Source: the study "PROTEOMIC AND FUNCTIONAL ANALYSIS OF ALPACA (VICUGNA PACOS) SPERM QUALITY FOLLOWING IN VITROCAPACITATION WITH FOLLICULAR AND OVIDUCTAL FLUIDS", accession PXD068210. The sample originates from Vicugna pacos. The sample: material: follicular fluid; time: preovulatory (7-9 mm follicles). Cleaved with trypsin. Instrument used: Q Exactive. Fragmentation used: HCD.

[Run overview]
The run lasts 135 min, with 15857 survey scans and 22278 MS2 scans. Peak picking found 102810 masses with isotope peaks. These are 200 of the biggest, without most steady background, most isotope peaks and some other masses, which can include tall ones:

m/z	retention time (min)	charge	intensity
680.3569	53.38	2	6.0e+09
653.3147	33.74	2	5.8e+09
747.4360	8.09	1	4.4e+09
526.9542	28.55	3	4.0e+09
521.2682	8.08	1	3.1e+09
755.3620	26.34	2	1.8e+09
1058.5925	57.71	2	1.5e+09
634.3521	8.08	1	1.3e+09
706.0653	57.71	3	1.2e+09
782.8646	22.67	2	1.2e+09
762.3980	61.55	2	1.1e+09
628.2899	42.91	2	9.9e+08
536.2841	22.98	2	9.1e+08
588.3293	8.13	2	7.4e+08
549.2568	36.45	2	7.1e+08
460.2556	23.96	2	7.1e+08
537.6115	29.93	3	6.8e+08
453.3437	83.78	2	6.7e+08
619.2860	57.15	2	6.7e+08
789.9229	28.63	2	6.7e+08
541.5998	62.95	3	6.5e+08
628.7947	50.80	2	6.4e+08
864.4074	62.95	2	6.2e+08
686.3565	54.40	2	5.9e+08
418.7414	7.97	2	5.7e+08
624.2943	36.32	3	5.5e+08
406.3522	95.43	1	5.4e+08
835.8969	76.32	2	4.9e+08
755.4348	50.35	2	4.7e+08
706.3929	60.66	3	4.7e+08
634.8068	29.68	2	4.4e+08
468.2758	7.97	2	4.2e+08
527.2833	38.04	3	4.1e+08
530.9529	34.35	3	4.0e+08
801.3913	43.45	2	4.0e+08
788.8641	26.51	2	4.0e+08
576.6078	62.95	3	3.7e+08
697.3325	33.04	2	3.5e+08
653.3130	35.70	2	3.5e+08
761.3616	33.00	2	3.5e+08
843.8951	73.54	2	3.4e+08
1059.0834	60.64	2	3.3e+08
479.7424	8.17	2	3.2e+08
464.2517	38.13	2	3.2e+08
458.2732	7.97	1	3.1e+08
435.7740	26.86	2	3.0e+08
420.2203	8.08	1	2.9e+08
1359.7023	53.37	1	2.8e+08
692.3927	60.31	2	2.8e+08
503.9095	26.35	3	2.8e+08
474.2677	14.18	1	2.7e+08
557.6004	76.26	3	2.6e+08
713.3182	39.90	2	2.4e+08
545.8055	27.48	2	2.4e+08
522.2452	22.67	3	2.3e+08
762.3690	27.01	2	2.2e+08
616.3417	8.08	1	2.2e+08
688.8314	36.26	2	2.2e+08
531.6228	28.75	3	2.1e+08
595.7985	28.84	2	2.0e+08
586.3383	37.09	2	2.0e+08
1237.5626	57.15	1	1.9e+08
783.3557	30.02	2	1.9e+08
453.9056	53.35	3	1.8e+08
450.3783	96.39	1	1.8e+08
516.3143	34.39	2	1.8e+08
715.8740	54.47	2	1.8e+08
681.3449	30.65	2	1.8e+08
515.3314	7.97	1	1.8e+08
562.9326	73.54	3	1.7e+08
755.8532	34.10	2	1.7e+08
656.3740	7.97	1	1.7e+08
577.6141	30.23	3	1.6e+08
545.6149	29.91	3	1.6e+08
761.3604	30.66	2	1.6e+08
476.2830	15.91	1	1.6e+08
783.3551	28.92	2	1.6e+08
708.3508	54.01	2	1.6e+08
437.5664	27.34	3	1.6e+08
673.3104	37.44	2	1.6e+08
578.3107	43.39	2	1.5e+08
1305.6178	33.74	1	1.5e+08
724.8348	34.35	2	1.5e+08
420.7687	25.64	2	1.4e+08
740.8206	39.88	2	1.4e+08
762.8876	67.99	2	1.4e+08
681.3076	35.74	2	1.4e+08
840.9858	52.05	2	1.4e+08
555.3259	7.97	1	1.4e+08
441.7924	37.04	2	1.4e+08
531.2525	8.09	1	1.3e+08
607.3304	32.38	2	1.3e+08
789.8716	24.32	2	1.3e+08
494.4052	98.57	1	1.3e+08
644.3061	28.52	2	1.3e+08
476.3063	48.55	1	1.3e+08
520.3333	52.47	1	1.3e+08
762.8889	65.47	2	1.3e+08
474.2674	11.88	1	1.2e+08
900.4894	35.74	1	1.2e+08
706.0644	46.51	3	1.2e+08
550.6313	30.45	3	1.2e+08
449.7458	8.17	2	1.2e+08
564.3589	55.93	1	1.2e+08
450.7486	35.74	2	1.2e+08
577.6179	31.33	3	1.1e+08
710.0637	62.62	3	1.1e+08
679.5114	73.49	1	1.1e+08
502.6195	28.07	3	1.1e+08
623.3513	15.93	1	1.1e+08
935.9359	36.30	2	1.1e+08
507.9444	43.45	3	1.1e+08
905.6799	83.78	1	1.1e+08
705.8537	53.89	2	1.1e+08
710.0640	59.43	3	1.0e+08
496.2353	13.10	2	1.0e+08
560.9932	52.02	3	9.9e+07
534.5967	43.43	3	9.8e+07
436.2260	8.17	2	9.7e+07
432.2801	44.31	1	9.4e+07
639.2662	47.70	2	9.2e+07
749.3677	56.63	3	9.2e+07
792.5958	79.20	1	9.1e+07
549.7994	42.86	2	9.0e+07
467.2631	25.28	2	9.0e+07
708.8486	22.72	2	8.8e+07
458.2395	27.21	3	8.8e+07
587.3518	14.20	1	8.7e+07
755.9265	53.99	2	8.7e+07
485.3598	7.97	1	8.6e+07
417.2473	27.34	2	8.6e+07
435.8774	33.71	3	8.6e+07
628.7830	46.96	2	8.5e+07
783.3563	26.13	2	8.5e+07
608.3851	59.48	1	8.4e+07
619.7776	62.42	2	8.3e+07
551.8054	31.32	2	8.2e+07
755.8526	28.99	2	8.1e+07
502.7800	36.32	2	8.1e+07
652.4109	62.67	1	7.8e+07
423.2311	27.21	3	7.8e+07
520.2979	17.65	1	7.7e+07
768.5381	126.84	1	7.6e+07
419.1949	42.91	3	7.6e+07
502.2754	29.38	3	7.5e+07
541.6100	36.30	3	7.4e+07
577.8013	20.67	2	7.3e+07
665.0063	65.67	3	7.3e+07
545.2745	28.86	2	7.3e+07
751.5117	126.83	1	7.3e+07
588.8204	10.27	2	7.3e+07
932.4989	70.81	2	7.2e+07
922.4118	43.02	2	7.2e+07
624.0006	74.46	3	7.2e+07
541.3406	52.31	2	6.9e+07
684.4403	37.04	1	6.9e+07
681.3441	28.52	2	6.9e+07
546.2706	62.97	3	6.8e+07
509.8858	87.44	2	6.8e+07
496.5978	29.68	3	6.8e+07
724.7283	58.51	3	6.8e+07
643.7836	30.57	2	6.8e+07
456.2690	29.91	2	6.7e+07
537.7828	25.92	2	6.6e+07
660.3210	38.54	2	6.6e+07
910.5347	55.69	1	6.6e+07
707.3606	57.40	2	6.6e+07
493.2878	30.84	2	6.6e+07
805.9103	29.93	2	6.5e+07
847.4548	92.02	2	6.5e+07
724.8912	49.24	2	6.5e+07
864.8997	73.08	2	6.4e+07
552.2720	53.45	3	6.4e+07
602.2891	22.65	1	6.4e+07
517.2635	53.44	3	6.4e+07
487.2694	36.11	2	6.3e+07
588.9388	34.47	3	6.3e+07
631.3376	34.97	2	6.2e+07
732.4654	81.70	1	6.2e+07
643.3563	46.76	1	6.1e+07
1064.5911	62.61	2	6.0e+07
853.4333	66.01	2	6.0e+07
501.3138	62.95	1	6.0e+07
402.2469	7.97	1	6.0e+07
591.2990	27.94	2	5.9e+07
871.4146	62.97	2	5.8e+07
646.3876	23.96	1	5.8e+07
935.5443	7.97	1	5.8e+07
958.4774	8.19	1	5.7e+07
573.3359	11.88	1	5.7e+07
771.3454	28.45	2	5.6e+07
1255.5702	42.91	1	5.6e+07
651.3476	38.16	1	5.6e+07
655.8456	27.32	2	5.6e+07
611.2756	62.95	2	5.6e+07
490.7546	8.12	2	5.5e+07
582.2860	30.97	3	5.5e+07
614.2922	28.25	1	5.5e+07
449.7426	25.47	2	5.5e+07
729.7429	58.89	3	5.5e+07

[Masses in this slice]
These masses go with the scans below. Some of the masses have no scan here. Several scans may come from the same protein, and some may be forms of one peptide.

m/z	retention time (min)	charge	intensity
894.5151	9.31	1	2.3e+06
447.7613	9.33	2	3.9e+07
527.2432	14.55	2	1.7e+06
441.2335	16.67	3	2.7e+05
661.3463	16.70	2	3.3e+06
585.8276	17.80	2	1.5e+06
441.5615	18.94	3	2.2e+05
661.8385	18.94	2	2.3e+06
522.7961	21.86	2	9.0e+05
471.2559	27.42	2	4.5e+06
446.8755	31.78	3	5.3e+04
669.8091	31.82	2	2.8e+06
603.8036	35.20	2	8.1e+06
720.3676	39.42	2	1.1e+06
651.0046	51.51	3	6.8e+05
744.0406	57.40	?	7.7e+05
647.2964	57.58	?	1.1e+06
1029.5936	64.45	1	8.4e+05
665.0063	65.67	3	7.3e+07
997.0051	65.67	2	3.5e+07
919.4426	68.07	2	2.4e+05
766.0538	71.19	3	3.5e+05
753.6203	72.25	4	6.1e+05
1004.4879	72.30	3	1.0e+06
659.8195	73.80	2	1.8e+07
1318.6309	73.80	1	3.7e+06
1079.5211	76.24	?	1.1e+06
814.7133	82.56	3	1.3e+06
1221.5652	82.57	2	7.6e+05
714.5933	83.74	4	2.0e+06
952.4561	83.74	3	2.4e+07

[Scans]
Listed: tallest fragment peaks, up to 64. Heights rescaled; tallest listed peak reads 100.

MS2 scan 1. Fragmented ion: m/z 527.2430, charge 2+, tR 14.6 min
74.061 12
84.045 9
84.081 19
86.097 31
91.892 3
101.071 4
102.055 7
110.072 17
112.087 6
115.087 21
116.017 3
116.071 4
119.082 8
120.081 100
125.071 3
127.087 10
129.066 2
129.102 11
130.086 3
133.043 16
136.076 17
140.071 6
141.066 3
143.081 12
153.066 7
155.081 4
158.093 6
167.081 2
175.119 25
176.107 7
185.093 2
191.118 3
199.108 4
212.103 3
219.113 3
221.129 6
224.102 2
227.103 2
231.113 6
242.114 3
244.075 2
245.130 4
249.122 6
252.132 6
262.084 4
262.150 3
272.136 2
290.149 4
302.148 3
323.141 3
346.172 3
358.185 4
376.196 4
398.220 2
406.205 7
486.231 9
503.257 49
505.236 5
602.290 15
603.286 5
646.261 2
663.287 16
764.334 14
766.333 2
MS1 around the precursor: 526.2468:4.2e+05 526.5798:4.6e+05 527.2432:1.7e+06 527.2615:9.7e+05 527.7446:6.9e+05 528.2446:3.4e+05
Possible identities: {"AAFTC[+57.0215]PGSSR": "very high"}
Assigned peaks: 120.081 (Imm-F) | 503.257 (y5) | 175.119 (y1) | 115.087 (a2) | 133.043 (Imm-C(cam)) | 663.287 (y6) | 764.334 (y7) | 143.081 (b2) | 74.061 (Imm-T) | 127.087 (int. PG-CO) | 486.231 (y5-NH3) | 406.205 (y4) | 158.093 (y1-NH3) | 221.129 (int. FT-CO) | 112.087 (Imm-R-NH3) | 231.113 (int. FT-H2O) | 249.122 (int. FT) | 252.132 (y5++) | 155.081 (int. PG) | 290.149 (b3) | 262.084 (int. TC[+57.0215]) | 242.114 (int. PGS) | 191.118 (int. AF-CO) | 323.141 (y6-H2O++) | 219.113 (int. AF) | 262.150 (y2) | 125.071 (b2-H2O) | 272.136 (b3-H2O) | 224.102 (int. PGS-H2O) | 244.075 (int. TC[+57.0215]-H2O) | 646.261 (y6-NH3)

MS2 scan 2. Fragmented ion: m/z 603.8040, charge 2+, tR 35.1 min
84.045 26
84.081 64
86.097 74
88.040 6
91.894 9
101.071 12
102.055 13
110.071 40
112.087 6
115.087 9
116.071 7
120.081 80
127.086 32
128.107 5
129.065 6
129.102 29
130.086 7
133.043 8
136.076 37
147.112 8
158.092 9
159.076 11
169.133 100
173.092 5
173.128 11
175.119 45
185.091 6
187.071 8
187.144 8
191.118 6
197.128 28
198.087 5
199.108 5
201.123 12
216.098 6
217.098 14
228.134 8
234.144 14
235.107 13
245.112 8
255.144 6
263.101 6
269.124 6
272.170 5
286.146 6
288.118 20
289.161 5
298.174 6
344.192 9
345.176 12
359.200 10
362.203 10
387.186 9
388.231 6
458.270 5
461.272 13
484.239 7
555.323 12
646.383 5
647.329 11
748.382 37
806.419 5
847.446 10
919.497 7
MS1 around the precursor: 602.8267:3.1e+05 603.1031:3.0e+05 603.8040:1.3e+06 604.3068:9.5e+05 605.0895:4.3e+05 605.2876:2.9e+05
Possible identities: {"FDPVTGEVQSK": "very high"}
Assigned peaks: 120.081 (Imm-F) | 84.081 (Imm-K-NH3) | 748.382 (y7) | 129.102 (y1-H2O) | 84.045 (Imm-E-H2O) | 288.118 (int. TGE) | 234.144 (y2) | 102.055 (Imm-E) | 461.272 (y4) | 235.107 (a2) | 345.176 (y3-NH3) | 101.071 (Imm-Q) | 647.329 (y6) | 362.203 (y3) | 847.446 (y8) | 387.186 (int. VTGE) | 344.192 (y3-H2O) | 147.112 (y1) | 484.239 (int. PVTGE) | 130.086 (y1-NH3) | 298.174 (int. PVT) | 88.040 (Imm-D) | 263.101 (b2)

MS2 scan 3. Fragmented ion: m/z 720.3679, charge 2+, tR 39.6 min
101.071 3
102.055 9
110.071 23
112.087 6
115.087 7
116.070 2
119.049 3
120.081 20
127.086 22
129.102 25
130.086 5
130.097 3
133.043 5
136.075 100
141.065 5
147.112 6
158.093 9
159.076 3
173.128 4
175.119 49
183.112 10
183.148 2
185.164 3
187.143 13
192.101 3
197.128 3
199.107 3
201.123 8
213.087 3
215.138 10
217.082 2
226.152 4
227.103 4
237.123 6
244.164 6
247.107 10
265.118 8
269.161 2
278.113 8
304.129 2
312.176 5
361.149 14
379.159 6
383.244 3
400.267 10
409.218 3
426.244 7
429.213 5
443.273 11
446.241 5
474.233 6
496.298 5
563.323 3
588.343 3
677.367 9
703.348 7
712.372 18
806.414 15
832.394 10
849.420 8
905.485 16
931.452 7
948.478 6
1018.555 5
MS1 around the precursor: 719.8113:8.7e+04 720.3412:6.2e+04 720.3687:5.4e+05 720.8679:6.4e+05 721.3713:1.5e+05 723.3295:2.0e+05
Possible identities: no peptide assigned

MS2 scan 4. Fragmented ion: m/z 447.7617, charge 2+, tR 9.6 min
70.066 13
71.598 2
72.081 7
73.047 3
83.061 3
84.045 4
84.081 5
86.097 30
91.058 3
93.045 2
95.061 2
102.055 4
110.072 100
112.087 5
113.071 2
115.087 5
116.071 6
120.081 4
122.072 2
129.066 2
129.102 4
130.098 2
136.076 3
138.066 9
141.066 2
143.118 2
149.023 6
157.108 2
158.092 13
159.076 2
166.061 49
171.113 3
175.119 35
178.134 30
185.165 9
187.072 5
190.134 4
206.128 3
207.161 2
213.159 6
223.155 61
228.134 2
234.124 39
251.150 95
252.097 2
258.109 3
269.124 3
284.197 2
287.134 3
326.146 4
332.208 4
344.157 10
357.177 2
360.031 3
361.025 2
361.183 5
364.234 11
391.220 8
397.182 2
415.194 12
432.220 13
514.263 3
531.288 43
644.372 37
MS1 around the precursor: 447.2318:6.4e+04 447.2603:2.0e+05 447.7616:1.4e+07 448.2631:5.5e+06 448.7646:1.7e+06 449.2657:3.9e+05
Possible identities: {"LHIVAGER": "very high"}
Assigned peaks: 110.072 (Imm-H) | 251.150 (b2) | 223.155 (a2) | 531.288 (y5) | 644.372 (y6) | 175.119 (y1) | 86.097 (Imm-L/I) | 158.092 (y1-NH3) | 432.220 (y4) | 415.194 (y4-NH3) | 364.234 (b3) | 344.157 (y3-NH3) | 185.165 (int. IV-CO) | 391.220 (y7++) | 72.081 (Imm-V) | 213.159 (int. IV) | 112.087 (Imm-R-NH3) | 361.183 (y3) | 187.072 (int. GE) | 102.055 (Imm-E) | 84.045 (Imm-E-H2O) | 258.109 (int. AGE) | 287.134 (y2-NH3) | 514.263 (y5-NH3) | 171.113 (int. VA) | 143.118 (int. VA-CO) | 129.066 (int. AG) | 228.134 (int. VAG) | 159.076 (int. GE-CO) | 357.177 (int. VAGE) | 284.197 (int. IVA) | 157.108 (y1-H2O)

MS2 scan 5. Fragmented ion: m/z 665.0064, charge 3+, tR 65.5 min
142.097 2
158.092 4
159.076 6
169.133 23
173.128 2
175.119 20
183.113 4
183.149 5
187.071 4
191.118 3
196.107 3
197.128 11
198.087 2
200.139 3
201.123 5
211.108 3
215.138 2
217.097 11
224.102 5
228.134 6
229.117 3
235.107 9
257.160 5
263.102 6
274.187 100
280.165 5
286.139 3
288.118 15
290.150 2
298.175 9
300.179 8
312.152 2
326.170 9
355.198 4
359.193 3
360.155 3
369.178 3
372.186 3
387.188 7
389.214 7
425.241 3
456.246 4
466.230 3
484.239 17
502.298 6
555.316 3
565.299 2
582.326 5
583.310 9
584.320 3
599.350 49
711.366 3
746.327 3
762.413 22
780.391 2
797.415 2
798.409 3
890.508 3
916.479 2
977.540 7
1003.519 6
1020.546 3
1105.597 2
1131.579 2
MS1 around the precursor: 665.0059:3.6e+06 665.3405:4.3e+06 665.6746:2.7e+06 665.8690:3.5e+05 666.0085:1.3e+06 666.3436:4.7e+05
Possible identities: no reliable match

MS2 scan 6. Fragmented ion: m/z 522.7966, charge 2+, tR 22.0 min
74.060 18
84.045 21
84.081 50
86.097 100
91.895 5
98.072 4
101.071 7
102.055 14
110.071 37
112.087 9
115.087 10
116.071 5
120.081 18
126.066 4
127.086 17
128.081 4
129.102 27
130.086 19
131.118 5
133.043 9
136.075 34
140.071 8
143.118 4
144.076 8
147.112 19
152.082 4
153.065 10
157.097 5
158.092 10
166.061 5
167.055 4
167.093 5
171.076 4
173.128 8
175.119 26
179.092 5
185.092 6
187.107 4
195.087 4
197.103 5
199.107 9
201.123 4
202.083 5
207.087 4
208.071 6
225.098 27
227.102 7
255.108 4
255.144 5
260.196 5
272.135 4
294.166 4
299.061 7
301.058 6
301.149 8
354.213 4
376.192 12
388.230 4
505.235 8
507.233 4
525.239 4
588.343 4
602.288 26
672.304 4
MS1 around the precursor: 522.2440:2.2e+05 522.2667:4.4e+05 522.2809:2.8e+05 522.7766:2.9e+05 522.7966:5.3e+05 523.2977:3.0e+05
Possible identities: {"SHNSVFLIK": "very high"}
Assigned peaks: 86.097 (Imm-L/I) | 84.081 (Imm-K-NH3) | 110.071 (Imm-H) | 129.102 (y1-H2O) | 225.098 (b2) | 130.086 (y1-NH3) | 147.112 (y1) | 120.081 (Imm-F) | 301.149 (int. NSV) | 197.103 (a2) | 260.196 (y2) | 507.233 (b5-H2O) | 525.239 (b5) | 207.087 (b2-H2O) | 672.304 (b6)

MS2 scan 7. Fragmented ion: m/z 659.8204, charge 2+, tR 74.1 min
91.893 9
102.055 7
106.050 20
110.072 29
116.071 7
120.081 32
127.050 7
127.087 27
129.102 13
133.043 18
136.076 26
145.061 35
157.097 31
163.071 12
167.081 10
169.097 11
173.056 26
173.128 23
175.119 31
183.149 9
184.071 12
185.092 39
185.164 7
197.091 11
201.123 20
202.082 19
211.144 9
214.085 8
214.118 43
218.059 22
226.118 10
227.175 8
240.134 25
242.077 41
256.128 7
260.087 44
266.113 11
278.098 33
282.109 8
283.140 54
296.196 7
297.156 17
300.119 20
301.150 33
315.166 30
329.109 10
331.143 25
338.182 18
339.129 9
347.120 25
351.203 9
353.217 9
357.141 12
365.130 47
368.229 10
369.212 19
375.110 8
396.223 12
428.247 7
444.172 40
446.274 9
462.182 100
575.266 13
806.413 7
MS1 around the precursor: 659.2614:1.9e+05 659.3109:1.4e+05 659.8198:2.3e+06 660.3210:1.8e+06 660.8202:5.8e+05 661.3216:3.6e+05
Possible identities: {"VNSLLGC[+57.0215]LPSN[+0.9840]GS": "very high"}
Assigned peaks: 462.182 (y5) | 283.140 (b3-H2O) | 365.130 (y4) | 260.087 (y3-H2O) | 214.118 (b2) | 444.172 (y5-H2O) | 185.092 (int. PS) | 145.061 (y2-H2O) | 278.098 (y3) | 301.150 (b3) | 157.097 (int. PS-CO) | 315.166 (int. NSL) | 173.056 (int. N[+0.9840]G) | 331.143 (int. LGC[+57.0215]) | 347.120 (y4-H2O) | 173.128 (int. SL-CO) | 218.059 (int. GC[+57.0215]) | 106.050 (y1) | 300.119 (int. PSN[+0.9840]) | 201.123 (int. SL) | 202.082 (int. NS) | 133.043 (Imm-C(cam)) | 297.156 (int. NSL-H2O) | 575.266 (y6) | 396.223 (b4-H2O) | 357.141 (int. PSN[+0.9840]G) | 163.071 (y2) | 184.071 (int. NS-H2O) | 197.091 (b2-NH3) | 167.081 (int. PS-H2O) | 211.144 (int. LP) | 183.149 (int. LP-CO) | 227.175 (int. LL) | 282.109 (int. PSN[+0.9840]-H2O) | 428.247 (int. NSLL)

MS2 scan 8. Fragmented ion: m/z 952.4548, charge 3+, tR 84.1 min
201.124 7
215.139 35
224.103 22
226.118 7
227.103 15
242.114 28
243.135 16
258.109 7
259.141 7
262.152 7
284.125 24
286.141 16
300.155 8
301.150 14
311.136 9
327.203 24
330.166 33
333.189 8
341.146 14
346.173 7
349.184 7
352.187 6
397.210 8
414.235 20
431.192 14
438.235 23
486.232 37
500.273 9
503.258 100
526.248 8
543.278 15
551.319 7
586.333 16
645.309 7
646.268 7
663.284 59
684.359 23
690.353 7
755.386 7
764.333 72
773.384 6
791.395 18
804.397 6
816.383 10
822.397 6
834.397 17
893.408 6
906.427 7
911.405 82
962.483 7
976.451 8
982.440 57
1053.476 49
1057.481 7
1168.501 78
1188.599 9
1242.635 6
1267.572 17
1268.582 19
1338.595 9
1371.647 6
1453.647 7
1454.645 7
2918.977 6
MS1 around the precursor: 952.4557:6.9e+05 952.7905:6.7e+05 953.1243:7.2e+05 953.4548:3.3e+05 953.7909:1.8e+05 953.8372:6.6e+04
Against scan 1, this peptide measures about 1801.87 Da heavier. Shared peaks include scan 1's y2, y5, y6 and y7.
Possible identities: {"LEK[+43.0058]EFGSPSGITLDAVDAAFTC[+57.0215]PGSSR": "low", "[+43.0058]-LEKEFGSPSGITLDAVDAAFTC[+57.0215]PGSSR": "very low"}
Localization is not certain.
Assigned peaks for the leading candidate: 503.258 (y5) | 911.405 (y8) | 1168.501 (y11) | 764.333 (y7) | 663.284 (y6) | 982.440 (y9) | 1053.476 (y10) | 486.232 (y5-NH3) | 215.139 (a2) | 330.166 (int. TLD) | 242.114 (int. GSP) | 224.103 (int. GSP-H2O) | 414.235 (b3) | 1268.582 (y12 M+1) | 1267.572 (y12) | 834.397 (b7) | 243.135 (b2) | 286.141 (int. DAV) | 543.278 (b4) | 301.150 (int. EK[+43.0058]) | 816.383 (b7-H2O) | 1188.599 (b11) | 1338.595 (y13) | 397.210 (b3-NH3) | 300.155 (int. LDA) | 526.248 (b4-NH3) | 258.109 (int. DAA) | 690.353 (b5) | 1454.645 (y14 M+1) | 349.184 (y3) | 262.152 (y2) | 646.268 (y6-NH3) | 1057.481 (b10-H2O) | 1453.647 (y14) | 893.408 (y8-H2O) | 1371.647 (y26++)

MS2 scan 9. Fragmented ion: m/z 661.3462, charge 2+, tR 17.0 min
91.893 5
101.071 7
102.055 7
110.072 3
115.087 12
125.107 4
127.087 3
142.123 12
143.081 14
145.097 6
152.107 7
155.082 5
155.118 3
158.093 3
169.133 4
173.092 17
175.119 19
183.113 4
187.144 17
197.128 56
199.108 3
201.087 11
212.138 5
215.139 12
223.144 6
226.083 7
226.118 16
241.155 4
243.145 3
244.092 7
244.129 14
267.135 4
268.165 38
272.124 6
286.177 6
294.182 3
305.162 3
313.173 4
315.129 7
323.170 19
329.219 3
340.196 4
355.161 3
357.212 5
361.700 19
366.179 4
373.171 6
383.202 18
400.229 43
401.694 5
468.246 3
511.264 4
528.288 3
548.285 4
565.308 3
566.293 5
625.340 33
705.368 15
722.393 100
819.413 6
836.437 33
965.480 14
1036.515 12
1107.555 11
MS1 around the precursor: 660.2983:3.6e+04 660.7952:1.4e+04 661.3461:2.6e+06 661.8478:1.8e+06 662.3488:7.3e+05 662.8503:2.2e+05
Possible identities: {"LTAAENPPQPQR": "very high"}
Assigned peaks: 722.393 (y6) | 197.128 (b2-H2O) | 400.229 (y3) | 268.165 (b3-H2O) | 625.340 (y5) | 836.437 (y7) | 361.700 (y6++) | 323.170 (int. PPQ) | 175.119 (y1) | 383.202 (y3-NH3) | 187.144 (a2) | 173.092 (int. TA) | 226.118 (int. PQ) | 705.368 (y6-NH3) | 143.081 (int. AA) | 965.480 (y8) | 244.129 (int. TAA) | 115.087 (int. AA-CO) | 215.139 (b2) | 1036.515 (y9) | 201.087 (int. AE) | 1107.555 (y10) | 102.055 (Imm-E) | 226.083 (int. EN-H2O) | 244.092 (int. EN) | 101.071 (Imm-Q) | 315.129 (int. AEN) | 145.097 (int. TA-CO) | 373.171 (int. TAAE) | 286.177 (b3) | 272.124 (int. AAE) | 819.413 (y7-NH3) | 155.082 (int. TA-H2O) | 357.212 (b4) | 511.264 (y4-NH3) | 548.285 (int. PPQPQ) | 329.219 (a4) | 528.288 (y4) | 468.246 (b5-H2O) | 158.093 (y1-NH3)

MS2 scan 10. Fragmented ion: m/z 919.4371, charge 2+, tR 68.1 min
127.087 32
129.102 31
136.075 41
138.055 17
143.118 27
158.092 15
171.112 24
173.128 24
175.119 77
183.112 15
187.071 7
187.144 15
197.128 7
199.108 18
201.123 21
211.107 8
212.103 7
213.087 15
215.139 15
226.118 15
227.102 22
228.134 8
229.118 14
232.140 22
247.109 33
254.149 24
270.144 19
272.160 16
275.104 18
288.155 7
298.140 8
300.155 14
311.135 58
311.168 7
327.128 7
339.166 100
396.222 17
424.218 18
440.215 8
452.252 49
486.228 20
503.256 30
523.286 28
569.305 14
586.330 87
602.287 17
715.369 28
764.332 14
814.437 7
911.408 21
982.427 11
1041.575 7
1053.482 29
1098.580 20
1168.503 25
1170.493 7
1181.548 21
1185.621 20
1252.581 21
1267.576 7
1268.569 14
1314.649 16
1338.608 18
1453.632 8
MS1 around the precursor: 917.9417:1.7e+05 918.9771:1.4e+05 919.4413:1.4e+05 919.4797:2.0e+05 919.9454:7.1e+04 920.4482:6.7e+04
Relative to scan 1, the neutral mass is about 784.39 Da heavier. Recurring here: that scan's y1, y5 and y7.
Possible identities: {"GITLDAVDAAFTC[+57.0215]PGSSR": "very high"}
Assigned peaks: 175.119 (y1) | 503.256 (y5) | 1053.482 (y10) | 143.118 (a2) | 1168.503 (y11) | 254.149 (b3-H2O) | 171.112 (b2) | 911.408 (y8) | 486.228 (y5-NH3) | 1338.608 (y13) | 272.160 (b3) | 158.092 (y1-NH3) | 764.332 (y7) | 300.155 (int. LDA) | 1453.632 (y14) | 1267.576 (y12)

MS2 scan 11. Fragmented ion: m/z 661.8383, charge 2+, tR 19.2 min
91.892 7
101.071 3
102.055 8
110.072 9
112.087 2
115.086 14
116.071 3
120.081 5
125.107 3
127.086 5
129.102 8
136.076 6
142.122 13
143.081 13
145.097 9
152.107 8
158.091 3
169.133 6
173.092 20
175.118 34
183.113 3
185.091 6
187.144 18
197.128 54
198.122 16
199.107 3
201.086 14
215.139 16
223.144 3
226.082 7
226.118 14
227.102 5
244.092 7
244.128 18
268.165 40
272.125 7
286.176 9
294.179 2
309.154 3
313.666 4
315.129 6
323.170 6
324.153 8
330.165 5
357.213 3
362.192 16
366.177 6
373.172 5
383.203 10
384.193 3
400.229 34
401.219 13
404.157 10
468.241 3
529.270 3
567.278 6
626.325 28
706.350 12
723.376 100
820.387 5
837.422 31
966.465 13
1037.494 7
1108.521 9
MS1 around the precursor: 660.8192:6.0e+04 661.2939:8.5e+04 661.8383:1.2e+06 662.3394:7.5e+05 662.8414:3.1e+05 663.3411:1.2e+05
Compared with scan 9, this peptide measures about 0.98 Da heavier. Shared peaks include that scan's b2, b3, b4, y1 and y3. Shifted by that mass, divided by the ion's charge: that scan's y4 to 529.270, y5 to 626.325, y6 to 723.376, y6++ to 362.192, y7 to 837.422.
Possible identities: {"LTAAENPPQ[+0.9840]PQR": "moderate", "LTAAENPPQPQ[+0.9840]R": "very low"}
Localization is not certain.
Assigned peaks for the leading candidate: 723.376 (y6) | 197.128 (b2-H2O) | 268.165 (b3-H2O) | 175.118 (y1) | 400.229 (y3) | 837.422 (y7) | 626.325 (y5) | 173.092 (int. TA) | 187.144 (a2) | 244.128 (int. TAA) | 215.139 (b2) | 362.192 (y6++) | 198.122 (int. PQ-CO) | 226.118 (int. PQ) | 201.086 (int. AE) | 115.086 (int. AA-CO) | 966.465 (y8) | 143.081 (int. AA) | 706.350 (y6-NH3) | 383.203 (y3-NH3) | 145.097 (int. TA-CO) | 286.176 (b3) | 1108.521 (y10) | 324.153 (int. PPQ[+0.9840]) | 102.055 (Imm-E) | 1037.494 (y9) | 244.092 (int. EN) | 226.082 (int. EN-H2O) | 272.125 (int. AAE) | 315.129 (int. AEN) | 227.102 (int. PQ[+0.9840]) | 820.387 (y7-NH3) | 373.172 (int. TAAE) | 357.213 (b4) | 529.270 (y4) | 199.107 (int. PQ[+0.9840]-CO) | 309.154 (int. NPP) | 158.091 (y1-NH3) | 468.241 (b5-H2O) | 101.071 (Imm-Q) | 112.087 (Imm-R-NH3)

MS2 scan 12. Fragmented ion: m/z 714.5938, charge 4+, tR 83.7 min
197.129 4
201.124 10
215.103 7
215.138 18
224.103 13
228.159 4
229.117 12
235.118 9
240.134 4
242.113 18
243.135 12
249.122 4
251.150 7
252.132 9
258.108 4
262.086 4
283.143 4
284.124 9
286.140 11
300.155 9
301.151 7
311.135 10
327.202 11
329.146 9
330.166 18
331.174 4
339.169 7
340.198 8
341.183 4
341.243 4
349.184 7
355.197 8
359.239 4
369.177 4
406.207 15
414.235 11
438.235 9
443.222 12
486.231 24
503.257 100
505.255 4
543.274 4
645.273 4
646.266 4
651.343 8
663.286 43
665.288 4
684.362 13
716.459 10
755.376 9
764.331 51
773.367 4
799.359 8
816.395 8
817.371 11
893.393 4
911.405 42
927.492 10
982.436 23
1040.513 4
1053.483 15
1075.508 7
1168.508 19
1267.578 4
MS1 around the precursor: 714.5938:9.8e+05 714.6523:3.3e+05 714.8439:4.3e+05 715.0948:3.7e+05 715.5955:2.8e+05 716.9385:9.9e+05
Against scan 10, this peptide measures about 1017.49 Da heavier. Recurring here: scan 10's y5, y7, y8, y10, y11 and y12.
Possible identities: {"LEK[+43.0058]EFGSPSGITLDAVDAAFTC[+57.0215]PGSSR": "moderate", "[+43.0058]-LEKEFGSPSGITLDAVDAAFTC[+57.0215]PGSSR": "very low"}
Localization is not certain.
Assigned peaks for the leading candidate: 503.257 (y5) | 764.331 (y7) | 663.286 (y6) | 911.405 (y8) | 486.231 (y5-NH3) | 982.436 (y9) | 1168.508 (y11) | 215.138 (a2) | 242.113 (int. GSP) | 330.166 (int. TLD) | 1053.483 (y10) | 406.207 (y4) | 224.103 (int. GSP-H2O) | 243.135 (b2) | 229.117 (int. LD) | 286.140 (int. DAV) | 817.371 (b7-NH3) | 414.235 (b3) | 201.124 (int. LD-CO) | 329.146 (int. GSPS) | 300.155 (int. LDA) | 252.132 (y5++) | 816.395 (b7-H2O) | 355.197 (int. PSGI) | 301.151 (int. EK[+43.0058]) | 349.184 (y3) | 1075.508 (b10) | 215.103 (int. VD) | 283.143 (int. EK[+43.0058]-H2O) | 262.086 (int. TC[+57.0215]) | 543.274 (b4) | 258.108 (int. DAA) | 331.174 (y3-H2O) | 646.266 (y6-NH3) | 249.122 (int. FT) | 1267.578 (y12) | 893.393 (y8-H2O) | 645.273 (y6-H2O)

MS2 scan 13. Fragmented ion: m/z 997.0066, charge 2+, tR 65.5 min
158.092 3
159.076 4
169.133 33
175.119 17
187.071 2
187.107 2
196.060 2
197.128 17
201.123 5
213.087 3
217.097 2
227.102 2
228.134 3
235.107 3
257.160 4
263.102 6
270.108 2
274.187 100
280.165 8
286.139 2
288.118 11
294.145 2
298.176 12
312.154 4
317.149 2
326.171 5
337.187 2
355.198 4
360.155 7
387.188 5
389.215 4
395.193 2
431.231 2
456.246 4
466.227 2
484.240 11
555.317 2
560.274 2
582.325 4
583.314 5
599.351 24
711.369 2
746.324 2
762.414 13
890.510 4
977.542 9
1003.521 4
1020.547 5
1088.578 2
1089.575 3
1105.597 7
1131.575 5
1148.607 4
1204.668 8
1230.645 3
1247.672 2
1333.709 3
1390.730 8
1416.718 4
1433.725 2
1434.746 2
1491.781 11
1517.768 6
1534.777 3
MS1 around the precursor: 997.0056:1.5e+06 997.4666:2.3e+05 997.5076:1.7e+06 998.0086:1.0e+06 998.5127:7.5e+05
Possible identities: not identified

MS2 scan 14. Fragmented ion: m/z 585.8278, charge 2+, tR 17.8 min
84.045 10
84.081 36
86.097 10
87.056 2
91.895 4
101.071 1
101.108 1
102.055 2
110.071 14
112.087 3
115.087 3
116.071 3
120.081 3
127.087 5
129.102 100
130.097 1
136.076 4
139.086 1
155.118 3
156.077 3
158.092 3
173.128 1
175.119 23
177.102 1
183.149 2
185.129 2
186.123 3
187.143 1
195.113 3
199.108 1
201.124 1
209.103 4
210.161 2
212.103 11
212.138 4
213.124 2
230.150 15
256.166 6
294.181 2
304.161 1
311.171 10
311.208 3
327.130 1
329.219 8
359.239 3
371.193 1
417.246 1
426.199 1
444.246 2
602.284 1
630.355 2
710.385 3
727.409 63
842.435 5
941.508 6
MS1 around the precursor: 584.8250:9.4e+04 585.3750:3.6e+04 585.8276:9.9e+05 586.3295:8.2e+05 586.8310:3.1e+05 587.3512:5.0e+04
Possible identities: {"TKVDPNVIER": "very high"}
Assigned peaks: 727.409 (y6) | 84.081 (Imm-K-NH3) | 175.119 (y1) | 230.150 (b2) | 84.045 (Imm-E-H2O) | 311.171 (int. PNV) | 86.097 (Imm-L/I) | 329.219 (b3) | 941.508 (y8) | 842.435 (y7) | 212.138 (b2-H2O) | 311.208 (b3-H2O) | 158.092 (y1-NH3) | 710.385 (y6-NH3) | 112.087 (Imm-R-NH3) | 630.355 (y5) | 87.056 (Imm-N) | 213.124 (b2-NH3) | 102.055 (Imm-E) | 444.246 (b4) | 417.246 (y3) | 426.199 (int. VDPN) | 101.108 (Imm-K) | 304.161 (y2) | 327.130 (int. DPN)

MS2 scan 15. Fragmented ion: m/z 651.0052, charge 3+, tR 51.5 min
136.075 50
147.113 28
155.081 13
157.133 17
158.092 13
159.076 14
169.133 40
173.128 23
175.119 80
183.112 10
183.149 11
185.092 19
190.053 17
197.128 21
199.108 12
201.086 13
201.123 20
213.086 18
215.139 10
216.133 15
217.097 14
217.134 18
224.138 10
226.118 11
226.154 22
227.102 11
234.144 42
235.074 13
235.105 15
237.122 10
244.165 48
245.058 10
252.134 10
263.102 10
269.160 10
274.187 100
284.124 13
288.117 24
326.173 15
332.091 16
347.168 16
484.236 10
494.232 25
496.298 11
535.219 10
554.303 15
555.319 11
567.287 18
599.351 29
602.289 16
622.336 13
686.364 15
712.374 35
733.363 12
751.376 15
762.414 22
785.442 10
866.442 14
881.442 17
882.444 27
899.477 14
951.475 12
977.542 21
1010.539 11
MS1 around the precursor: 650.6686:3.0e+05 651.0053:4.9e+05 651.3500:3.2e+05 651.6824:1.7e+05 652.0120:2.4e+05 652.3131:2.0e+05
Possible identities: {"FDPVTGEVQSKYPLDVR with an M+1 precursor": "high"}
Assigned peaks: 274.187 (y2) | 175.119 (y1) | 136.075 (Imm-Y) | 599.351 (y5) | 288.117 (int. TGE) | 762.414 (y6) | 977.542 (y8) | 235.105 (a2) | 326.173 (int. PLD) | 158.092 (y1-NH3) | 263.102 (b2) | 484.236 (int. PVTGE)

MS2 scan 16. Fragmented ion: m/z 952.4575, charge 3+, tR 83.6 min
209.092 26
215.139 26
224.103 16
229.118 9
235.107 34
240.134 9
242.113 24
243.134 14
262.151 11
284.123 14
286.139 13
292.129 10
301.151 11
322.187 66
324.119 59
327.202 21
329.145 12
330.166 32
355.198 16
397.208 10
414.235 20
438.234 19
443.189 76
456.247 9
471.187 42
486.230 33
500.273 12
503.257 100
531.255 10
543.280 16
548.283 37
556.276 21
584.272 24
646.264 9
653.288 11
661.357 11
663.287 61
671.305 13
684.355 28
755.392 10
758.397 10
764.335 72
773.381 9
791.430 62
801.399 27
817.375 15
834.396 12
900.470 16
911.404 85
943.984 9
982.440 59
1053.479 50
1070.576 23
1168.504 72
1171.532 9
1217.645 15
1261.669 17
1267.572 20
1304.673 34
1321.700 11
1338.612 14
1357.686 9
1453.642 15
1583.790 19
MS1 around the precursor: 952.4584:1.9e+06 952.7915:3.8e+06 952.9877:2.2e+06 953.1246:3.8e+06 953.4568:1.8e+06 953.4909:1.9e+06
Against scan 10, the neutral mass is about 1017.49 Da heavier. Shared peaks include that scan's y5, y7, y8, y10, y11, y12, y13 and y14.
Possible identities: {"LEK[+43.0058]EFGSPSGITLDAVDAAFTC[+57.0215]PGSSR": "moderate", "[+43.0058]-LEKEFGSPSGITLDAVDAAFTC[+57.0215]PGSSR": "very low"}
Localization is not certain.
Assigned peaks for the leading candidate: 503.257 (y5) | 911.404 (y8) | 764.335 (y7) | 1168.504 (y11) | 663.287 (y6) | 982.440 (y9) | 1053.479 (y10) | 486.230 (y5-NH3) | 330.166 (int. TLD) | 215.139 (a2) | 242.113 (int. GSP) | 1267.572 (y12) | 414.235 (b3) | 224.103 (int. GSP-H2O) | 355.198 (int. PSGI) | 543.280 (b4) | 817.375 (b7-NH3) | 1453.642 (y14) | 1338.612 (y13) | 243.134 (b2) | 286.139 (int. DAV) | 834.396 (b7) | 329.145 (int. GSPS) | 301.151 (int. EK[+43.0058]) | 262.151 (y2) | 397.208 (b3-NH3) | 292.129 (int. FGS) | 229.118 (int. LD) | 646.264 (y6-NH3) | 456.247 (int. PSGIT)

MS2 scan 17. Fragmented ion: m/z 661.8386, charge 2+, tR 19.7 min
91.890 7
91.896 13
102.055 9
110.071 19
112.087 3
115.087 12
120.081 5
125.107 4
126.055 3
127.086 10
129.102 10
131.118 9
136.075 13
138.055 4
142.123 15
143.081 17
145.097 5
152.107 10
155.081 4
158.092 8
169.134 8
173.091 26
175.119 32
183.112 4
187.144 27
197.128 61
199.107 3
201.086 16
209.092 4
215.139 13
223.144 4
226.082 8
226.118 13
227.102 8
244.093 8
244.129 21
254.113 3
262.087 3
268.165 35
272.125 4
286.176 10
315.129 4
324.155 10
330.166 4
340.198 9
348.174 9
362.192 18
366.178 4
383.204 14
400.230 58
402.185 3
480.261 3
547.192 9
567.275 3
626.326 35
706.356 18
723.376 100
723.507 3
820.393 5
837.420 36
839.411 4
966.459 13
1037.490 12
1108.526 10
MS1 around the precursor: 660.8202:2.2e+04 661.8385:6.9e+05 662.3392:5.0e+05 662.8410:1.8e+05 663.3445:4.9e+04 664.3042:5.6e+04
Compared with scan 9, this peptide measures about 0.98 Da heavier. The peaks in common include scan 9's b2, b3, y1 and y3. Shifted by that mass, divided by the ion's charge: that scan's y5 to 626.326, y6 to 723.376, y6++ to 362.192, y7 to 837.420, y8 to 966.459.
Possible identities: {"LTAAENPPQ[+0.9840]PQR": "very high"}
Assigned peaks: 723.376 (y6) | 197.128 (b2-H2O) | 400.230 (y3) | 837.420 (y7) | 626.326 (y5) | 268.165 (b3-H2O) | 175.119 (y1) | 187.144 (a2) | 173.091 (int. TA) | 244.129 (int. TAA) | 362.192 (y6++) | 706.356 (y6-NH3) | 143.081 (int. AA) | 201.086 (int. AE) | 383.204 (y3-NH3) | 966.459 (y8) | 226.118 (int. PQ) | 215.139 (b2) | 1037.490 (y9) | 115.087 (int. AA-CO) | 324.155 (int. PPQ[+0.9840]) | 1108.526 (y10) | 286.176 (b3) | 102.055 (Imm-E) | 227.102 (int. PQ[+0.9840]) | 244.093 (int. EN) | 158.092 (y1-NH3) | 226.082 (int. EN-H2O) | 820.393 (y7-NH3) | 145.097 (int. TA-CO) | 272.125 (int. AAE) | 155.081 (int. TA-H2O) | 315.129 (int. AEN) | 199.107 (int. PQ[+0.9840]-CO) | 112.087 (Imm-R-NH3) | 254.113 (int. AAE-H2O)

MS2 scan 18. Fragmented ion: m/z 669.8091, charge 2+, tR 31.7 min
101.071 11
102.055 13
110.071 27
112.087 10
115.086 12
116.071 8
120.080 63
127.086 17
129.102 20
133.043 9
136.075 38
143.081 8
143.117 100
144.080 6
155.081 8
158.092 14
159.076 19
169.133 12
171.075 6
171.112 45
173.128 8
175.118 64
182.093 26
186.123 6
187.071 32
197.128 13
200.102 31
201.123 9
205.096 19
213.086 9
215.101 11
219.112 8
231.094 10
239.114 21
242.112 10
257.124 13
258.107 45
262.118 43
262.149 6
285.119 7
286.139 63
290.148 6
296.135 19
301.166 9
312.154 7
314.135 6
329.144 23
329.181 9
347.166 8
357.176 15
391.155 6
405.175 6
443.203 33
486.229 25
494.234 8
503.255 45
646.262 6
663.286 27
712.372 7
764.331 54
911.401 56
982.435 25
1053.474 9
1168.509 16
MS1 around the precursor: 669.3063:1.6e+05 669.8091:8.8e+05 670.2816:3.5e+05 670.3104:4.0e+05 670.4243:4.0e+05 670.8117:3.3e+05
Compared with scan 1, this peptide measures about 285.13 Da heavier. The peaks in common include that scan's y1, y2, y5, y6 and y7.
Possible identities: {"AVDAAFTC[+57.0215]PGSSR": "very high"}
Assigned peaks: 143.117 (a2) | 175.118 (y1) | 286.139 (b3) | 120.080 (Imm-F) | 911.401 (y8) | 764.331 (y7) | 171.112 (b2) | 503.255 (y5) | 258.107 (int. DAA) | 187.071 (int. DA) | 663.286 (y6) | 486.229 (y5-NH3) | 982.435 (y9) | 329.144 (int. PGSS) | 159.076 (int. DA-CO) | 127.086 (int. PG-CO) | 1168.509 (y11) | 357.176 (b4) | 158.092 (y1-NH3) | 115.086 (int. AA-CO) | 215.101 (int. VD) | 112.087 (Imm-R-NH3) | 242.112 (int. PGS) | 133.043 (Imm-C(cam)) | 1053.474 (y10) | 329.181 (a4) | 143.081 (int. AA) | 219.112 (int. AF) | 155.081 (int. PG) | 262.149 (y2) | 405.175 (int. DAAF) | 646.262 (y6-NH3) | 290.148 (int. AAF)

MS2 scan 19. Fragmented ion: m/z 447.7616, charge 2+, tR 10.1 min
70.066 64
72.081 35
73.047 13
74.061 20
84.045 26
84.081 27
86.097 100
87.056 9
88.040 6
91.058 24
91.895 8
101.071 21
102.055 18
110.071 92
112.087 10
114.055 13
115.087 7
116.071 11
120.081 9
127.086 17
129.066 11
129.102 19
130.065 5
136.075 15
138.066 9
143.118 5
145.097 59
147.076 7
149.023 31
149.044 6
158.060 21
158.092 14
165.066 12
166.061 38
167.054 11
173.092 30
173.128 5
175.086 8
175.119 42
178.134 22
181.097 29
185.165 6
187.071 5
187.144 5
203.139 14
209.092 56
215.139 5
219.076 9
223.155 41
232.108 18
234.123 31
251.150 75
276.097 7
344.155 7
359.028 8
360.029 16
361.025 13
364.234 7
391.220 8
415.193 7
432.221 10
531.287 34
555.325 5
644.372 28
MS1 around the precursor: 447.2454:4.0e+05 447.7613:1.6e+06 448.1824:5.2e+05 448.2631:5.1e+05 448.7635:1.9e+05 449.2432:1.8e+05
Same precursor as scan 4. Recurring here: that scan's b2, b3, y1, y4, y5, y6 and y7++.
Possible identities: {"LHIVAGER": "very high"}
Assigned peaks: 86.097 (Imm-L/I) | 110.071 (Imm-H) | 251.150 (b2) | 175.119 (y1) | 223.155 (a2) | 72.081 (Imm-V) | 531.287 (y5) | 644.372 (y6) | 84.045 (Imm-E-H2O) | 102.055 (Imm-E) | 158.092 (y1-NH3) | 112.087 (Imm-R-NH3) | 432.221 (y4) | 391.220 (y7++) | 415.193 (y4-NH3) | 344.155 (y3-NH3) | 364.234 (b3)

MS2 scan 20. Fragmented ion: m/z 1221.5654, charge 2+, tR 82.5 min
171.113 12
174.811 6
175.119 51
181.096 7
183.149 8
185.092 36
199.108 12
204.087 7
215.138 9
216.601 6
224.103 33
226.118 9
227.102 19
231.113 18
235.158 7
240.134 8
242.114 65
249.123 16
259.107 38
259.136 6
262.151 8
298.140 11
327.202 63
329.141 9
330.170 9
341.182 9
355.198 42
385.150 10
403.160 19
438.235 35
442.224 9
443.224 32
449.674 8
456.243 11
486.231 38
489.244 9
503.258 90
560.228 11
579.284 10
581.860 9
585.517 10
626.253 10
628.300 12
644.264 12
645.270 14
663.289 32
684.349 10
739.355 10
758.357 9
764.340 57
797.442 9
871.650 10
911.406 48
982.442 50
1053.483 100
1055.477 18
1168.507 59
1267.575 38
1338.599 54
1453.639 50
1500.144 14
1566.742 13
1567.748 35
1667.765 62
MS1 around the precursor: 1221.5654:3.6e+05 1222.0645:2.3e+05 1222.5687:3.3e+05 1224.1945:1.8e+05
Relative to scan 10, the neutral mass is about 604.26 Da heavier. Recurring here: scan 10's y5, y7, y8, y10, y11, y12, y13 and y14.
Possible identities: {"EFGSPSGITLDAVDAAFTC[+57.0215]PGSSR": "very high"}
Assigned peaks: 1053.483 (y10) | 503.258 (y5) | 242.114 (int. GSP) | 1667.765 (y16) | 1168.507 (y11) | 764.340 (y7) | 1338.599 (y13) | 175.119 (y1) | 1453.639 (y14) | 982.442 (y9) | 911.406 (y8) | 355.198 (int. PSGI) | 486.231 (y5-NH3) | 259.107 (b2-H2O) | 1267.575 (y12) | 185.092 (int. SP) | 224.103 (int. GSP-H2O) | 663.289 (y6) | 403.160 (b4-H2O) | 249.123 (a2) | 171.113 (int. GI) | 644.264 (b7-H2O) | 456.243 (int. PSGIT) | 215.138 (int. IT) | 262.151 (y2)

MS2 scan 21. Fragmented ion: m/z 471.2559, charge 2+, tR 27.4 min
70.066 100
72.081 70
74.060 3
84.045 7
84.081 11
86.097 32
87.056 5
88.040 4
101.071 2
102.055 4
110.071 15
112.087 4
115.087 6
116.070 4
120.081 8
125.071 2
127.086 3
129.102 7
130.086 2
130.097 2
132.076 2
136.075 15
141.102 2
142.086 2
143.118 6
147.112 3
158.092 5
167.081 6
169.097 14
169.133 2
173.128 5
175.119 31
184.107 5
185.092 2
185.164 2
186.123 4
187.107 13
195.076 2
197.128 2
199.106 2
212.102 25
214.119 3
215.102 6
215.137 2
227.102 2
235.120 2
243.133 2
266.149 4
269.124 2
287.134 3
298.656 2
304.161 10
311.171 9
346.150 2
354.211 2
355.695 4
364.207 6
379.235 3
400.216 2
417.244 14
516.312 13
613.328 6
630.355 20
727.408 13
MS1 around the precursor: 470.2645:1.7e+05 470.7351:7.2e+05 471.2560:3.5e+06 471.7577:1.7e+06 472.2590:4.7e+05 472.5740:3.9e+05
Compared with scan 14, the neutral mass is about 229.14 Da lighter. Recurring here: scan 14's y1, y2, y3, y5 and y6. Shifted by that mass: scan 14's b4 to 215.102 (b2 here).
Possible identities: {"VDPNVIER": "very high"}
Assigned peaks: 70.066 (Imm-P) | 72.081 (Imm-V) | 86.097 (Imm-L/I) | 175.119 (y1) | 212.102 (int. PN) | 630.355 (y5) | 417.244 (y3) | 727.408 (y6) | 187.107 (a2) | 516.312 (y4) | 304.161 (y2) | 311.171 (int. PNV) | 84.045 (Imm-E-H2O) | 215.102 (b2) | 613.328 (y5-NH3) | 364.207 (y6++) | 87.056 (Imm-N) | 158.092 (y1-NH3) | 184.107 (int. PN-CO) | 88.040 (Imm-D) | 112.087 (Imm-R-NH3) | 355.695 (y6-NH3++) | 102.055 (Imm-E) | 186.123 (int. NV-CO) | 214.119 (int. NV) | 287.134 (y2-NH3) | 400.216 (y3-NH3) | 243.133 (int. IE) | 215.137 (int. IE-CO)

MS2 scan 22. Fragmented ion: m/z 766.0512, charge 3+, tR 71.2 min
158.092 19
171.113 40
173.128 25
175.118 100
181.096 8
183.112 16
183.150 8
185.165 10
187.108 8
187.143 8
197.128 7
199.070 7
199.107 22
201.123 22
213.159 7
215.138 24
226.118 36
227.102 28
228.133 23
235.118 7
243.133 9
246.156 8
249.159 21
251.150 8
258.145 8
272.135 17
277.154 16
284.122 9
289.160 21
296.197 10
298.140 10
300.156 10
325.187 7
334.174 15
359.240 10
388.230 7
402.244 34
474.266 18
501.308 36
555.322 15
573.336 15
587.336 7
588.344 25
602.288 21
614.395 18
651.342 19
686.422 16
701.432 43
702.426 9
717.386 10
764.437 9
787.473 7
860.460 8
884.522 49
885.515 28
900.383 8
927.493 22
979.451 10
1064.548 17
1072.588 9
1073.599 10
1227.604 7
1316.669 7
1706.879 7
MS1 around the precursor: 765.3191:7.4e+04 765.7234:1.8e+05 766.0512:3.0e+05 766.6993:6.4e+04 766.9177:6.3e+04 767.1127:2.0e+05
Possible identities: {"GLGLYLIHGPN[+0.9840]LFC[+57.0215]YSDVEK": "very low", "GLGLYLIHGPNLFC[+57.0215]YSDVEK with an M+1 precursor": "very low"}
A deamidated peptide is hard to tell from a heavier isotope of the unmodified one.
Assigned peaks for the leading candidate: 171.113 (b2) | 228.133 (b3) | 900.383 (y7) | 258.145 (y2-H2O)

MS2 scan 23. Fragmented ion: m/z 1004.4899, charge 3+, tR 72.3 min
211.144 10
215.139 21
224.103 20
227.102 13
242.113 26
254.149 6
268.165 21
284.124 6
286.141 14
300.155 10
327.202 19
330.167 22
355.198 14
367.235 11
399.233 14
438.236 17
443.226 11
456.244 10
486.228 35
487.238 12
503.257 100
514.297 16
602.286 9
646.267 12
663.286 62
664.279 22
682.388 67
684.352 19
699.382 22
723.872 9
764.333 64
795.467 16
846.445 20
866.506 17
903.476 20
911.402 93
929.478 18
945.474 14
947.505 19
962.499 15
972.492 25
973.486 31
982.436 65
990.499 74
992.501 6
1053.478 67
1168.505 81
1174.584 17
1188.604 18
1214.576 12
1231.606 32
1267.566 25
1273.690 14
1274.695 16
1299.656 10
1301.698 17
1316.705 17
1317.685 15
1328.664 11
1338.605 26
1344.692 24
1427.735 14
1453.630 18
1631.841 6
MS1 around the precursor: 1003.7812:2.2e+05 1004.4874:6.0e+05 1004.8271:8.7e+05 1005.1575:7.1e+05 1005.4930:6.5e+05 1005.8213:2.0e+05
Relative to scan 20, this peptide measures about 569.33 Da heavier. Recurring here: that scan's y7, y8, y9, y10, y11, y12, y13 and y14.
Possible identities: {"RLEK[+43.0058]EFGSPSGITLDAVDAAFTC[+57.0215]PGSSR": "high"}
Assigned peaks: 503.257 (y5) | 911.402 (y8) | 1168.505 (y11) | 990.499 (b8) | 1053.478 (y10) | 982.436 (y9) | 764.333 (y7) | 663.286 (y6) | 486.228 (y5-NH3) | 1231.606 (b11) | 1338.605 (y13) | 242.113 (int. GSP) | 1267.566 (y12) | 972.492 (b8-H2O) | 1344.692 (b12) | 699.382 (b5) | 330.167 (int. TLD) | 215.139 (int. IT) | 224.103 (int. GSP-H2O) | 846.445 (b6) | 903.476 (b7) | 1453.630 (y14) | 1174.584 (b10) | 962.499 (a8) | 286.141 (int. DAV) | 399.233 (b3) | 355.198 (int. PSGI) | 1427.735 (b13-H2O) | 1214.576 (b11-NH3) | 487.238 (b8-NH3++) | 646.267 (y6-NH3) | 443.226 (b7-H2O++) | 456.244 (int. PSGIT) | 300.155 (int. LDA)

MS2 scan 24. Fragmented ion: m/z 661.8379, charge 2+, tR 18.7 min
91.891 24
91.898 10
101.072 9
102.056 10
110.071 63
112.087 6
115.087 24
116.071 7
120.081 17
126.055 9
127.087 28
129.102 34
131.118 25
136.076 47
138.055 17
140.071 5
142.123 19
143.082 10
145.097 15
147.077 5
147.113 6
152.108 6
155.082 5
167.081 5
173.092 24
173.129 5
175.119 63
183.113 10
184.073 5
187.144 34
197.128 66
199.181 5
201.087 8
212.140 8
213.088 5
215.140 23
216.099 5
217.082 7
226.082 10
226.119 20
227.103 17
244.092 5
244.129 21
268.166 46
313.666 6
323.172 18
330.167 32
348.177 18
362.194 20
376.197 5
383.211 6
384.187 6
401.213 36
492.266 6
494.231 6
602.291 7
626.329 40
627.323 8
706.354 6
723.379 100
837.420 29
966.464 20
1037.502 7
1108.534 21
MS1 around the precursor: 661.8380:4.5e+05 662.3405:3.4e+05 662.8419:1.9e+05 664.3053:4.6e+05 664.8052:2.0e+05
Same precursor as scan 17. A modification may sit on another residue here, which would move the fragments between the two sites. Shared peaks include scan 17's y1, y5, y6, y6++, y7, y8, y9 and y10.
Possible identities: {"LTAAENPPQPQ[+0.9840]R": "high"}
Assigned peaks: 723.379 (y6) | 197.128 (b2-H2O) | 175.119 (y1) | 268.166 (b3-H2O) | 626.329 (y5) | 401.213 (y3) | 187.144 (a2) | 837.420 (y7) | 173.092 (int. TA) | 115.087 (int. AA-CO) | 215.140 (b2) | 1108.534 (y10) | 244.129 (int. TAA) | 362.194 (y6++) | 226.119 (int. PQ) | 966.464 (y8) | 323.172 (int. PPQ) | 227.103 (int. PQ[+0.9840]) | 145.097 (int. TA-CO) | 102.056 (Imm-E) | 226.082 (int. EN-H2O) | 143.082 (int. AA) | 101.072 (Imm-Q) | 201.087 (int. AE) | 1037.502 (y9) | 384.187 (y3-NH3) | 112.087 (Imm-R-NH3) | 706.354 (y6-NH3) | 244.092 (int. EN) | 216.099 (int. EN-CO) | 155.082 (int. TA-H2O)

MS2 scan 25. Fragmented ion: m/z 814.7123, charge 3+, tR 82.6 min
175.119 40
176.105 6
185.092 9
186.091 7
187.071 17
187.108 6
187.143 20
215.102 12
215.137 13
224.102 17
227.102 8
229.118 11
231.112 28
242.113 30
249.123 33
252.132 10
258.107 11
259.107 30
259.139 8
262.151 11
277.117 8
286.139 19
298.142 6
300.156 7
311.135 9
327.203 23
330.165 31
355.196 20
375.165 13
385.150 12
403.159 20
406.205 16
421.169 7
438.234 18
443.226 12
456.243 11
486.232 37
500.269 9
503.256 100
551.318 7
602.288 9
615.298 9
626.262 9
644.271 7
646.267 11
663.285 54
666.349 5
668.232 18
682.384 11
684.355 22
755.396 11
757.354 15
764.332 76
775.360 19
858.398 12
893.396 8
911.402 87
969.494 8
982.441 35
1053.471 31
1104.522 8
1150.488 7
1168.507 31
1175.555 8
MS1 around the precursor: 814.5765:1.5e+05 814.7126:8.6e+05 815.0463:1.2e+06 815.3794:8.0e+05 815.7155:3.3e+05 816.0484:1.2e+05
The same neutral mass as scan 20, in a different charge state and at about the same time. The peaks in common include that scan's y2, y5, y6, y7, y8, y9, y10 and y11.
Possible identities: {"EFGSPSGITLDAVDAAFTC[+57.0215]PGSSR": "very high"}
Assigned peaks: 503.256 (y5) | 911.402 (y8) | 764.332 (y7) | 663.285 (y6) | 175.119 (y1) | 486.232 (y5-NH3) | 982.441 (y9) | 249.123 (a2) | 330.165 (int. TLD) | 1168.507 (y11) | 1053.471 (y10) | 259.107 (b2-H2O) | 242.113 (int. GSP) | 403.159 (b4-H2O) | 187.143 (int. IT-CO) | 355.196 (int. PSGI) | 286.139 (int. DAV) | 775.360 (b8) | 224.102 (int. GSP-H2O) | 187.071 (int. DA) | 406.205 (y4) | 757.354 (b8-H2O) | 215.137 (int. IT) | 215.102 (int. VD) | 858.398 (b9-H2O) | 646.267 (y6-NH3) | 456.243 (int. PSGIT) | 262.151 (y2) | 229.118 (int. LD) | 258.107 (int. DAA) | 252.132 (y5++) | 185.092 (int. SP) | 277.117 (b2) | 893.396 (y8-H2O) | 1104.522 (b11) | 1175.555 (b12) | 1150.488 (y11-H2O) | 644.271 (b7-H2O) | 300.156 (int. LDA) | 421.169 (b4) | 187.108 (int. VD-CO)

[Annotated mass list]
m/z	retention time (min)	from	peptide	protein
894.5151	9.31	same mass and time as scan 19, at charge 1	LHIVAGER	HPX
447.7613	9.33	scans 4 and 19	LHIVAGER	HPX
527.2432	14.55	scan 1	AAFTC[+57.0215]PGSSR	HPX
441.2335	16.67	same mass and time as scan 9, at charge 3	LTAAENPPQPQR	HPX
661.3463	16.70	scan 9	LTAAENPPQPQR	HPX
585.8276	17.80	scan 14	TKVDPNVIER	HPX
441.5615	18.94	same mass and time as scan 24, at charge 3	LTAAENPPQPQ[+0.9840]R	HPX
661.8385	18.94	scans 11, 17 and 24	LTAAENPPQ[+0.9840]PQR	HPX
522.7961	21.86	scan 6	SHNSVFLIK	HPX
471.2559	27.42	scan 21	VDPNVIER	HPX
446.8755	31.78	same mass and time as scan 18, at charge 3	AVDAAFTC[+57.0215]PGSSR	HPX
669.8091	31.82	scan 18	AVDAAFTC[+57.0215]PGSSR	HPX
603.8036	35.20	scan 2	FDPVTGEVQSK	HPX
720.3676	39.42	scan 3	no label	-
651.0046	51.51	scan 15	FDPVTGEVQSKYPLDVR with an M+1 precursor	HPX
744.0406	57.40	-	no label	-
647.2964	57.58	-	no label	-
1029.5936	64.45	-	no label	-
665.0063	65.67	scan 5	no label	-
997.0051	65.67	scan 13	no label	-
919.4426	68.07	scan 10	GITLDAVDAAFTC[+57.0215]PGSSR	HPX
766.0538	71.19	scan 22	GLGLYLIHGPN[+0.9840]LFC[+57.0215]YSDVEK (only a guess)	HPX, if the peptide is right
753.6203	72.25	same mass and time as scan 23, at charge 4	RLEK[+43.0058]EFGSPSGITLDAVDAAFTC[+57.0215]PGSSR	HPX
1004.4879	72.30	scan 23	RLEK[+43.0058]EFGSPSGITLDAVDAAFTC[+57.0215]PGSSR	HPX
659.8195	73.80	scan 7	VNSLLGC[+57.0215]LPSN[+0.9840]GS	HPX
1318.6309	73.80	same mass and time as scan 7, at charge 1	VNSLLGC[+57.0215]LPSN[+0.9840]GS	HPX
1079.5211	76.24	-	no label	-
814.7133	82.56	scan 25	EFGSPSGITLDAVDAAFTC[+57.0215]PGSSR	HPX
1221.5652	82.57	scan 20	EFGSPSGITLDAVDAAFTC[+57.0215]PGSSR	HPX
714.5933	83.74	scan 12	LEK[+43.0058]EFGSPSGITLDAVDAAFTC[+57.0215]PGSSR (site uncertain)	HPX
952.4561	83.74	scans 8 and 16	LEK[+43.0058]EFGSPSGITLDAVDAAFTC[+57.0215]PGSSR (site uncertain)	HPX

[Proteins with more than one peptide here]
- Scans 1, 2, 4, 6, 7, 8, 9, 10, 11, 12, 14, 15, 16, 17, 18, 19, 20, 21, 23, 24 and 25: 14 peptides of Hemopexin (HPX, A0A6I9I7Y0). These scans cover residues 38-47, 102-110, 206-222, 333-368 and 431-455 of its 455 residues. Scan 22 may belong here too.